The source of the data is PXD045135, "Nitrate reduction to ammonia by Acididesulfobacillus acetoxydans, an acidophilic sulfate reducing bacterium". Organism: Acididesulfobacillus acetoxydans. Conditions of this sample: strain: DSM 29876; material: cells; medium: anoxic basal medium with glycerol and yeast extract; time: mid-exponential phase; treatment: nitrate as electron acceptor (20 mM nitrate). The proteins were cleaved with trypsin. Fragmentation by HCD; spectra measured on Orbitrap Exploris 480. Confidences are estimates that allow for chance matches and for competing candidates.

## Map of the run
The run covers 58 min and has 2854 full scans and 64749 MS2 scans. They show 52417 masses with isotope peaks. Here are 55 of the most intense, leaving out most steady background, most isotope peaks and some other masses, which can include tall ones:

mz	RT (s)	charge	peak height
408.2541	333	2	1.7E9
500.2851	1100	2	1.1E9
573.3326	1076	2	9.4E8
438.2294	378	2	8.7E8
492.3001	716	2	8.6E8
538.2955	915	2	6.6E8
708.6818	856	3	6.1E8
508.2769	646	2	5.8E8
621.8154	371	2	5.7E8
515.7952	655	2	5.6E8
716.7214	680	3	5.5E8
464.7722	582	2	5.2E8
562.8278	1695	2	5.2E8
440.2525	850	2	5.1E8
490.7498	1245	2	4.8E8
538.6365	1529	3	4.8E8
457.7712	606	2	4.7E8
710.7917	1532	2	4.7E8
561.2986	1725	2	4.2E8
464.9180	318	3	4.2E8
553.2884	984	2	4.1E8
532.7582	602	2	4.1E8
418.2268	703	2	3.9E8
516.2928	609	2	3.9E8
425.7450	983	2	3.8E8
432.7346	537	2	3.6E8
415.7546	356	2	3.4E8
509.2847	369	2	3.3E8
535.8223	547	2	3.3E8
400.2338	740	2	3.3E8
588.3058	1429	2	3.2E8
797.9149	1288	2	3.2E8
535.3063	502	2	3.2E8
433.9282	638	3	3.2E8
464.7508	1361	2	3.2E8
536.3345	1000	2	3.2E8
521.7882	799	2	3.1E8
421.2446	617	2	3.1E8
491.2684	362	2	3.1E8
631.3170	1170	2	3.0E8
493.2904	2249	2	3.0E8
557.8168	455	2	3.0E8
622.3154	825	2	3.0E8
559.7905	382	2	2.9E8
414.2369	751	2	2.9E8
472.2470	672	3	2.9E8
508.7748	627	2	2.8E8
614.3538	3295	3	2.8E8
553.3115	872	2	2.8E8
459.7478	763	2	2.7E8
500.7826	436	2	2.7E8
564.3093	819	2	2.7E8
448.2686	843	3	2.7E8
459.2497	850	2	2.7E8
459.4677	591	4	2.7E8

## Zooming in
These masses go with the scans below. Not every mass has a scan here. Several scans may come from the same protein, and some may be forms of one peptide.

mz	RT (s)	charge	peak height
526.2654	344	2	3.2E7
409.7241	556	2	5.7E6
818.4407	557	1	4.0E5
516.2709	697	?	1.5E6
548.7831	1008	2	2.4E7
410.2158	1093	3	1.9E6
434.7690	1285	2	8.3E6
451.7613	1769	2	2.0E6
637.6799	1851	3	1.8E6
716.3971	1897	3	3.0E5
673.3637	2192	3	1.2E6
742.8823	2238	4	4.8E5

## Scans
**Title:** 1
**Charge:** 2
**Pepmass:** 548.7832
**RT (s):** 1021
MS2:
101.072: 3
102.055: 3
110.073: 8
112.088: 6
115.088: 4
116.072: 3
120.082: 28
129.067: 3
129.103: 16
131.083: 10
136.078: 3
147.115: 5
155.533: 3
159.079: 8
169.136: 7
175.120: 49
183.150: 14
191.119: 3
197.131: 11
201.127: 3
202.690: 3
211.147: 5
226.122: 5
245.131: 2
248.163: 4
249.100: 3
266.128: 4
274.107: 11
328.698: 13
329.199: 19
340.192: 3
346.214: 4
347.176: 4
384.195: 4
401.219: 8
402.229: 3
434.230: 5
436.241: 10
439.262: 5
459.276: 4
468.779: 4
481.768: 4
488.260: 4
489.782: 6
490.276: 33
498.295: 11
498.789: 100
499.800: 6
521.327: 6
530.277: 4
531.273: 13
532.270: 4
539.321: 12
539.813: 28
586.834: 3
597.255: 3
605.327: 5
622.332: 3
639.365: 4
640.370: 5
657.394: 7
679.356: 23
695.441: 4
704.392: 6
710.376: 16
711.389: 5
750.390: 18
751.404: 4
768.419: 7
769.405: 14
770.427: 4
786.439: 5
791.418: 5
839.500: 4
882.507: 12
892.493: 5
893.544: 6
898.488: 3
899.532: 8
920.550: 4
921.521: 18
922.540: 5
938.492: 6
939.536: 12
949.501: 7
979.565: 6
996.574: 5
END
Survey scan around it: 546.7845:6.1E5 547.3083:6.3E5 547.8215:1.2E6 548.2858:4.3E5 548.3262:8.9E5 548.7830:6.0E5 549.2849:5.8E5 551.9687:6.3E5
Fragment annotation:
147.115 → y1
248.163 → y2
434.230 → y4
710.376 → y6
938.492 → y8
159.079 → b2
274.107 → b3
129.103 → y1-18
347.176 → y6-17(2+)
131.083 → a2
102.055 → E immonium
136.078 → Y immonium
Peptide call: SADIYLGETK
Confidence in the match: 90%
Alternative assignments: none found

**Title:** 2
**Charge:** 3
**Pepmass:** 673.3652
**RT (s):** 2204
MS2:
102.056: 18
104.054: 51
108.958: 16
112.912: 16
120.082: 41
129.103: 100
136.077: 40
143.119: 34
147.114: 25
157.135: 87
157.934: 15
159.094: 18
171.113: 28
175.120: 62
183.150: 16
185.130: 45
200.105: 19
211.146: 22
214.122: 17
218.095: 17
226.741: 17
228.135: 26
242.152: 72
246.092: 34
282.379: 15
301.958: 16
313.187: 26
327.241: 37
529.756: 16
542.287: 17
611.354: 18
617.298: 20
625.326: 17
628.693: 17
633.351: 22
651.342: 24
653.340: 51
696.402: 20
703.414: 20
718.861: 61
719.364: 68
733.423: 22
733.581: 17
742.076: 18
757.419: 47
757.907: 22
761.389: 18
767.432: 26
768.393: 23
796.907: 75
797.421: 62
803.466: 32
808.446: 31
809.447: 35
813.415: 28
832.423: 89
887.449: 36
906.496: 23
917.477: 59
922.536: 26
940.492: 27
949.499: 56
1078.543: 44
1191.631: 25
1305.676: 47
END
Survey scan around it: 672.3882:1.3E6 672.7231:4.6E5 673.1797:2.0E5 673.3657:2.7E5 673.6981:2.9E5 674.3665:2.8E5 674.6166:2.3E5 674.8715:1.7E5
Fragment annotation:
175.120 → y1
733.423 → y6
949.499 → y8
1078.543 → y9
1191.631 → y10
1305.676 → y12
653.340 → y12(2+)
718.861 → y13(2+)
768.393 → y14(2+)
796.907 → y15(2+)
832.423 → y16(2+)
917.477 → y18(2+)
185.130 → b2
242.152 → b3
809.447 → b10-18
157.135 → a2
143.119 → internal LG-28
171.113 → internal LG
228.135 → internal AGV
246.092 → internal MGG
102.056 → E immonium
104.054 → M immonium
719.364 → y13(2+)+i
Peptide call: ALGLAGVMGGLESEVTEKTR
Confidence in the match: 99%
Alternative assignments: none found

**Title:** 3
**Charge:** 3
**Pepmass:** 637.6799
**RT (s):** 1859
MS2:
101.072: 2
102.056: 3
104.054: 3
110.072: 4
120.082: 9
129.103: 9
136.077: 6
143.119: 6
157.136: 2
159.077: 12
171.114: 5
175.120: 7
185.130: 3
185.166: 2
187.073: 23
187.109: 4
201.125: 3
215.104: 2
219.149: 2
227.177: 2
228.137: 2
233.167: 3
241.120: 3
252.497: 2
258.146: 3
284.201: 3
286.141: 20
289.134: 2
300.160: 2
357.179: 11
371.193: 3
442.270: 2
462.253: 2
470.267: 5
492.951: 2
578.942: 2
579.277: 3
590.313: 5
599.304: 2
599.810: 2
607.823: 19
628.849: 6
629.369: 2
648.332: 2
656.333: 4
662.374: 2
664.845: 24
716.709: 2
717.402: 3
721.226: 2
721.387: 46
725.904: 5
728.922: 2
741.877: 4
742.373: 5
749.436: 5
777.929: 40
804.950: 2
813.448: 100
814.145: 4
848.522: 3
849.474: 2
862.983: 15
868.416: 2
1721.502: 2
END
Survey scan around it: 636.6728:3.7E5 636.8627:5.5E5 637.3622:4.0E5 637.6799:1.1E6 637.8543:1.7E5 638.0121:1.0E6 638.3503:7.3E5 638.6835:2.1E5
Fragment annotation:
175.120 → y1
462.253 → y4
590.313 → y5
607.823 → y10(2+)
664.845 → y11(2+)
721.387 → y12(2+)
777.929 → y13(2+)
813.448 → y14(2+)
862.983 → y15(2+)
187.073 → b2
286.141 → b3
357.179 → b4
470.267 → b5
289.134 → y2-17
599.304 → y10-17(2+)
656.333 → y11-17(2+)
159.077 → a2
258.146 → a3
442.270 → a5
143.119 → internal AV-28
157.136 → internal AL-28
171.114 → internal AV
185.130 → internal AL
227.177 → internal LL
228.137 → internal LN
284.201 → internal VAL
101.072 → Q immonium
102.056 → E immonium
104.054 → M immonium
599.810 → y10-17(2+)+i
Peptide call: DAVALLNPLREEQGVMR
Confidence in the match: 99%
Alternative assignments: none found

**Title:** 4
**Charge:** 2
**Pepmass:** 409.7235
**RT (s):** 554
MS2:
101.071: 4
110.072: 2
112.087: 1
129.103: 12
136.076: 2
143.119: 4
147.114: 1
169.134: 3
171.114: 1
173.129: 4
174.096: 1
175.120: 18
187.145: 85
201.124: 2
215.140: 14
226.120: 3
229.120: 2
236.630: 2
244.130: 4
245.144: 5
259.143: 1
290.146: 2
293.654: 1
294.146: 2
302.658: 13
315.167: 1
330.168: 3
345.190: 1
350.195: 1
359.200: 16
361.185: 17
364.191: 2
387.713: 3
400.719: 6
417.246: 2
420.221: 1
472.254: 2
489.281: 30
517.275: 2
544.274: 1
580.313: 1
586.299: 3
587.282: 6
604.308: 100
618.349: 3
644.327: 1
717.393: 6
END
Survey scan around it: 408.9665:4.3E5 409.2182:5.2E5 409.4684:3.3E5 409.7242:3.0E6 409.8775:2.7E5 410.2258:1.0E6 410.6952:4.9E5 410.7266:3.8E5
Fragment annotation:
175.120 → y1
290.146 → y2
361.185 → y3
489.281 → y4
245.144 → y4(2+)
604.308 → y5
302.658 → y5(2+)
717.393 → y6
359.200 → y6(2+)
215.140 → b2
330.168 → b3
644.327 → b6
472.254 → y4-17
236.630 → y4-17(2+)
586.299 → y5-18
587.282 → y5-17
293.654 → y5-18(2+)
294.146 → y5-17(2+)
350.195 → y6-18(2+)
187.145 → a2
400.719 → precursor-18(2+)
201.124 → internal LD-28
229.120 → internal LD
244.130 → internal DK
315.167 → internal DKA
112.087 → R-17 immonium
Peptide call: TLDKADR
Confidence in the match: 99%
Alternative assignments: none found

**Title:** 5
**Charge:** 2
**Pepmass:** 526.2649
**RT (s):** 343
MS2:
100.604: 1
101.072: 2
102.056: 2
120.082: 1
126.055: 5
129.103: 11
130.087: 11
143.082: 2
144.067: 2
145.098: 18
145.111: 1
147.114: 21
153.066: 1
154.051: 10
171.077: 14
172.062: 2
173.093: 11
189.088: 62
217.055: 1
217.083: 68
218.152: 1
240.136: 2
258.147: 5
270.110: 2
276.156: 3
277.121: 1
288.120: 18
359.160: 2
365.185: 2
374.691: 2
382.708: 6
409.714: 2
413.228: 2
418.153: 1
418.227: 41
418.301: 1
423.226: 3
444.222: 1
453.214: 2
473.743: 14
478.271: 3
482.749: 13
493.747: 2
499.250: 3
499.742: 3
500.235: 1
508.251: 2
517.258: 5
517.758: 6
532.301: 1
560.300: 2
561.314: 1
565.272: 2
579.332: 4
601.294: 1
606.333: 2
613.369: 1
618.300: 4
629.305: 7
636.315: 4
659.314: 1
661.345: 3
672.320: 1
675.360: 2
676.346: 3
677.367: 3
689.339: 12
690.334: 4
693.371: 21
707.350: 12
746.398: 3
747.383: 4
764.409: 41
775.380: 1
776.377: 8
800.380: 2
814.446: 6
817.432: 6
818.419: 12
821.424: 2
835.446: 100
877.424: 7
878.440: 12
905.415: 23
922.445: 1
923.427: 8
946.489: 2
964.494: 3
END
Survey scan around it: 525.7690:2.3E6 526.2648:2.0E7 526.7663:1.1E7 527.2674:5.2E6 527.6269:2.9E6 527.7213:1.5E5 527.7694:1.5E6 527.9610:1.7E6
Fragment annotation:
147.114 → y1
276.156 → y2
423.226 → y3
579.332 → y4
693.371 → y5
764.409 → y6
382.708 → y6(2+)
835.446 → y7
418.227 → y7(2+)
964.494 → y8
482.749 → y8(2+)
217.083 → b2
288.120 → b3
359.160 → b4
629.305 → b6
776.377 → b7
905.415 → b8
453.214 → b8(2+)
129.103 → y1-18
130.087 → y1-17
258.147 → y2-18
561.314 → y4-18
675.360 → y5-18
676.346 → y5-17
746.398 → y6-18
747.383 → y6-17
817.432 → y7-18
818.419 → y7-17
409.714 → y7-17(2+)
473.743 → y8-18(2+)
270.110 → b3-18
189.088 → a2
877.424 → a8
517.258 → precursor-18(2+)
143.082 → internal AA
277.121 → internal FE
413.228 → internal AANR
102.056 → E immonium
120.082 → F immonium
517.758 → precursor-18(2+)+i
Peptide call: SEAANRFEK
Confidence in the match: 99%
Alternative assignments: none found
Likely interfering peptide: TAGGSAQLM(+15.99)AK (2+, m/z 525.77): b2 173.093, y2 218.152, y3 365.185, y4 478.271, y5 606.333, y6 677.367, y8 821.424, y9 878.440

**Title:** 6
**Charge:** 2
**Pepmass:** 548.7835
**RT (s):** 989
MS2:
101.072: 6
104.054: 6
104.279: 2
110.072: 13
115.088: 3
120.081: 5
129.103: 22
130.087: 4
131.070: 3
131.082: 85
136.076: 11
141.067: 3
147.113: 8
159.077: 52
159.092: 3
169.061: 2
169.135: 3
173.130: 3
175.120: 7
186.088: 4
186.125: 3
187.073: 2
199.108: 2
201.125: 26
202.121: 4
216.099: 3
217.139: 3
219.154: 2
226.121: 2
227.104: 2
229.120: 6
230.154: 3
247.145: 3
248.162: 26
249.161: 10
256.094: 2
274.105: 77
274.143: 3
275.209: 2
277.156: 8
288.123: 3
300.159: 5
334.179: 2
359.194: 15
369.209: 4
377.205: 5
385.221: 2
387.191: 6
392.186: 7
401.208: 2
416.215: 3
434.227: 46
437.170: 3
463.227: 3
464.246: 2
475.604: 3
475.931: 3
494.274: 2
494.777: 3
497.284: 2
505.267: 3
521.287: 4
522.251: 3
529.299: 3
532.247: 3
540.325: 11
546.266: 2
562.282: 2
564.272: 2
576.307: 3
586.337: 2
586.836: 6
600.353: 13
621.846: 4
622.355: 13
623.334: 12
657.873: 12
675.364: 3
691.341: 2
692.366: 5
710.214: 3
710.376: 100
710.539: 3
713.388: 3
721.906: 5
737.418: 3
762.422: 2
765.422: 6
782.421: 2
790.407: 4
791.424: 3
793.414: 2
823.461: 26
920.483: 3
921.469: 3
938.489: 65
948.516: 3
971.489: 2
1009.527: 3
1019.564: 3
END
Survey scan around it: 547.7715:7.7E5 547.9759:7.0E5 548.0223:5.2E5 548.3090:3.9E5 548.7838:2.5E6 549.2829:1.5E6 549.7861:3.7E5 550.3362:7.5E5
The same precursor as scan 1. Recurring here: scan 1's b2, b3, y1, y2, y4, y6 and y8.
Fragment annotation:
147.113 → y1
248.162 → y2
377.205 → y3
434.227 → y4
710.376 → y6
823.461 → y7
938.489 → y8
1009.527 → y9
505.267 → y9(2+)
159.077 → b2
274.105 → b3
387.191 → b4
129.103 → y1-18
130.087 → y1-17
230.154 → y2-18
359.194 → y3-18
416.215 → y4-18
529.299 → y5-18
692.366 → y6-18
920.483 → y8-18
921.469 → y8-17
141.067 → b2-18
256.094 → b3-18
532.247 → b5-18
131.082 → a2
187.073 → internal AD
201.125 → internal DI-28
229.120 → internal DI
249.161 → internal IY-28
277.156 → internal IY
288.123 → internal GET
300.159 → internal ADI
334.179 → internal YLG
392.186 → internal DIY
401.208 → internal LGET
136.076 → Y immonium
Peptide call: SADIYLGETK
Confidence in the match: 99%
Alternative assignments: none found

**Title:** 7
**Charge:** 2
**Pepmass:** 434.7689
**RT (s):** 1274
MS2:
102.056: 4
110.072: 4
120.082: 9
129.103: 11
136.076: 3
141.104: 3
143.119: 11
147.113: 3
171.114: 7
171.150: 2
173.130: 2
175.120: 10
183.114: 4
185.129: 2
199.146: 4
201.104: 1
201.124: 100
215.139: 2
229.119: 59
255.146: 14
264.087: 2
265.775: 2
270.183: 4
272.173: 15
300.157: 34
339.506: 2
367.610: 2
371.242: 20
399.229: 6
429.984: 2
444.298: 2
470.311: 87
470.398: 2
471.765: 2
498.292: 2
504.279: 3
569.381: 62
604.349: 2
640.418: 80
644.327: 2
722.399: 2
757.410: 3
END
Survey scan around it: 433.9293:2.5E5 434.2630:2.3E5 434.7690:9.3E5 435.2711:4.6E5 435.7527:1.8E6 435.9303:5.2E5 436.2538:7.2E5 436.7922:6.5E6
Fragment annotation:
175.120 → y1
272.173 → y2
371.242 → y3
470.311 → y4
569.381 → y5
640.418 → y6
229.119 → b2
300.157 → b3
399.229 → b4
498.292 → b5
255.146 → y2-17
201.124 → a2
143.119 → internal AV-28
171.114 → internal AV
171.150 → internal VV-28
185.129 → internal LA
199.146 → internal VV
270.183 → internal AVV
Peptide call: DLAVVVPR
Confidence in the match: 99%
Alternative assignments: none found

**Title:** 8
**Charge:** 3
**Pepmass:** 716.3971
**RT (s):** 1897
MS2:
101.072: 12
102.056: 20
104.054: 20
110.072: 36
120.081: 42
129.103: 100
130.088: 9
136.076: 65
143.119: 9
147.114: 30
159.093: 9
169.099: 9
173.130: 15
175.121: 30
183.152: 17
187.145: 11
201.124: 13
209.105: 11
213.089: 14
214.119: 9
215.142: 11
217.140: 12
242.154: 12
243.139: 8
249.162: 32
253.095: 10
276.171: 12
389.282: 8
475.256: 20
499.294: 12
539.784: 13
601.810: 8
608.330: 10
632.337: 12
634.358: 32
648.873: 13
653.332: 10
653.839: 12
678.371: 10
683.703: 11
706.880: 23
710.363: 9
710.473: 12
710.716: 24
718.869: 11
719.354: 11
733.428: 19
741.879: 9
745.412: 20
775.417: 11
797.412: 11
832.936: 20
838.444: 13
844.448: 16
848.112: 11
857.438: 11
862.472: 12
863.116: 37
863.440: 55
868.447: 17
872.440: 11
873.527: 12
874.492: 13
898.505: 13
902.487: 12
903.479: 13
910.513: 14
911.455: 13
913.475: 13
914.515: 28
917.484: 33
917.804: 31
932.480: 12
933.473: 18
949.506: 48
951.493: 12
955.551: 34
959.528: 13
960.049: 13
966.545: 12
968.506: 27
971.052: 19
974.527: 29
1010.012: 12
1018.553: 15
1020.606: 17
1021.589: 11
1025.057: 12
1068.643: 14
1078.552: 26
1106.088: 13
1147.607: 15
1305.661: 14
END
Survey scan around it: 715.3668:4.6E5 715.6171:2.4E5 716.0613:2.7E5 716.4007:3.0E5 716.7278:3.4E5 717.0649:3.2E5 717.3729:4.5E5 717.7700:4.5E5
Fragment annotation:
175.121 → y1
276.171 → y2
634.358 → y5
733.428 → y6
862.472 → y7
949.506 → y8
475.256 → y8(2+)
1078.552 → y9
539.784 → y9(2+)
718.869 → y13(2+)
917.484 → y18(2+)
955.551 → b11
1068.643 → b12
932.480 → y8-17
242.154 → internal ALG
102.056 → E immonium
104.054 → M immonium
Peptide call: KALGLAGVMGGLESEVTEKTR via the M+1 peak
Confidence in the match: 99%
Alternative assignments: none found

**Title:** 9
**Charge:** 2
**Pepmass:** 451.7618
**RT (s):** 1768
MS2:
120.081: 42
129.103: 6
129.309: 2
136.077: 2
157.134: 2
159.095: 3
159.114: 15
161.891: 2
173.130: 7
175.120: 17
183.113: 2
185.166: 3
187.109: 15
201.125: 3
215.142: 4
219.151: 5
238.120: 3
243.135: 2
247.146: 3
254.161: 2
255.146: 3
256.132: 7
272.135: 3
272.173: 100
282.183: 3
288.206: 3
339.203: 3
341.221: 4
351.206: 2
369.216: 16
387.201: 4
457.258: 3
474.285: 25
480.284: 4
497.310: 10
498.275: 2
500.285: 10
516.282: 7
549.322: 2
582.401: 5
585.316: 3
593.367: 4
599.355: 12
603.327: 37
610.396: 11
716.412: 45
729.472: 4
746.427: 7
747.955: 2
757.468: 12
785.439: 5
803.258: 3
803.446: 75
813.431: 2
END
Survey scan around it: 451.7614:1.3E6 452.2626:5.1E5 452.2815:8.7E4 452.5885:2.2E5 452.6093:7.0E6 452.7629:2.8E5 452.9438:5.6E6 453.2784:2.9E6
Fragment annotation:
175.120 → y1
288.206 → y2
474.285 → y3
603.327 → y4
716.412 → y5
803.446 → y6
187.109 → b2
457.258 → y3-17
585.316 → y4-18
785.439 → y6-18
282.183 → b3-18
159.114 → a2
173.130 → internal SL-28
183.113 → internal SL-18
201.125 → internal SL
215.142 → internal LE-28
243.135 → internal LE
159.095 → W immonium
Peptide call: VSLEWLR
Confidence in the match: 99%
Alternative assignments: none found
Likely interfering peptide: KLPSALFVIDPR (3+, m/z 452.61): y2 272.173, y3 387.201, b5 497.310, y4 500.285, y5 599.355, b6 610.396, y6 746.427, b7 757.468

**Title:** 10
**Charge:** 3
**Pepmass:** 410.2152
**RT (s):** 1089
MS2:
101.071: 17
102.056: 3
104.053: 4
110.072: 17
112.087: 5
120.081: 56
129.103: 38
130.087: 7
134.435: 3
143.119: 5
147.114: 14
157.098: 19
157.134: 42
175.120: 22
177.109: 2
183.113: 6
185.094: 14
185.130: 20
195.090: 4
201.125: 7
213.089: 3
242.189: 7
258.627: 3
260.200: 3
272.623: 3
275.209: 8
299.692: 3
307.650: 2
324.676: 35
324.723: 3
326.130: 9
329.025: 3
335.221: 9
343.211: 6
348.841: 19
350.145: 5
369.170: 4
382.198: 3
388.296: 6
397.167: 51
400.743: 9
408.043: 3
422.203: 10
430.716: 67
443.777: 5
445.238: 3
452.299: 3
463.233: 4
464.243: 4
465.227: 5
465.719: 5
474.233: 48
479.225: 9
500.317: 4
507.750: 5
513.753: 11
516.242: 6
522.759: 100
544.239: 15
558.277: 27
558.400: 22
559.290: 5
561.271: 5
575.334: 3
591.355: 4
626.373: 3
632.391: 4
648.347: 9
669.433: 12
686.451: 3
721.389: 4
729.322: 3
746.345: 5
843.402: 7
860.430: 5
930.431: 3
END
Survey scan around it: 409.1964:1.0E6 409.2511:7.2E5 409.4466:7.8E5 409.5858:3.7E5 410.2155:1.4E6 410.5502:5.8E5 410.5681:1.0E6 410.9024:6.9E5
Fragment annotation:
175.120 → y1
648.347 → y4
324.676 → y4(2+)
860.430 → y6
430.716 → y6(2+)
474.233 → y7(2+)
522.759 → y8(2+)
348.841 → y8(3+)
558.277 → y9(2+)
185.130 → b2
445.238 → y3-17
746.345 → y5-17
843.402 → y6-17
422.203 → y6-17(2+)
930.431 → y7-17
465.227 → y7-18(2+)
465.719 → y7-17(2+)
513.753 → y8-18(2+)
157.134 → a2
157.098 → internal PS-28
185.094 → internal PS
213.089 → internal PD
104.053 → M immonium
112.087 → R-17 immonium
Peptide call: IAPSPDWMRR
Confidence in the match: 99%
Alternative assignments: none found

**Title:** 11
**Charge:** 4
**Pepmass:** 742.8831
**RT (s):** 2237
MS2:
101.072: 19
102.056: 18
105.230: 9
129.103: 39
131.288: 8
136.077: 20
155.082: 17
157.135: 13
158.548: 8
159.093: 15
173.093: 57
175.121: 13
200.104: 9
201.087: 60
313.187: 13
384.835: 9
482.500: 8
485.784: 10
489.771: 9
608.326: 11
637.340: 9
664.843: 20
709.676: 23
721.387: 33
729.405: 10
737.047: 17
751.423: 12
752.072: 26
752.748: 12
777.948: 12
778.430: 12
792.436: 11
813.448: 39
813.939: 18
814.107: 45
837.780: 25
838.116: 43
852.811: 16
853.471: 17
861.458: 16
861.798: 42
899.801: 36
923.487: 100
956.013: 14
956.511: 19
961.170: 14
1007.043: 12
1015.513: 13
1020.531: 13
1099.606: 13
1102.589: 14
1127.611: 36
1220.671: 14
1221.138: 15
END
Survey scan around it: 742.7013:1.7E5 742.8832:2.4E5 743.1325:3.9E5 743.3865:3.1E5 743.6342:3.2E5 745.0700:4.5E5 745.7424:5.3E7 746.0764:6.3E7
Against scan 3, this peptide measures about 1057.49 Da heavier. The peaks in common include scan 3's y1, y11(2+), y12(2+) and y14(2+).
Fragment annotation:
175.121 → y1
664.843 → y11(2+)
721.387 → y12(2+)
813.448 → y14(2+)
956.013 → y17(2+)
1127.611 → y21(2+)
752.072 → y21(3+)
814.107 → y22(3+)
837.780 → y23(3+)
861.458 → y24(3+)
899.801 → y25(3+)
923.487 → y26(3+)
201.087 → b2
173.093 → a2
101.072 → Q immonium
102.056 → E immonium
159.093 → W immonium
838.116 → y23(3+)+i
861.798 → y24(3+)+i
956.511 → y17(2+)+i
Peptide call: AEADAAWGSAKDAVALLNPLREEQGVMR
Confidence in the match: 90%
Alternative assignments: none found

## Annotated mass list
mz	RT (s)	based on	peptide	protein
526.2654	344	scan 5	SEAANRFEK	pheT
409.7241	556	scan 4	TLDKADR	pheT
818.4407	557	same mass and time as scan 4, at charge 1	TLDKADR	pheT
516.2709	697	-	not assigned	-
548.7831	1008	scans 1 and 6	SADIYLGETK	pheT
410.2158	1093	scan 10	IAPSPDWMRR	pheT
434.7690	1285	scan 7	DLAVVVPR	pheT
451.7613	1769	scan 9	VSLEWLR	pheT
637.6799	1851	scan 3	DAVALLNPLREEQGVMR	pheT
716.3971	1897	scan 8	KALGLAGVMGGLESEVTEKTR via the M+1 peak	pheT
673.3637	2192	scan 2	ALGLAGVMGGLESEVTEKTR	pheT
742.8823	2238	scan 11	AEADAAWGSAKDAVALLNPLREEQGVMR	pheT

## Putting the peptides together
- Scans 1, 2, 3, 4, 5, 6, 7, 8, 9, 10 and 11: 10 peptides of Phenylalanine--tRNA ligase beta subunit (pheT, A0A8S0WEA0). These scans cover residues 3-9, 235-244, 297-303, 317-337, 362-370, 524-551, 656-665 and 717-724 of its 804 residues.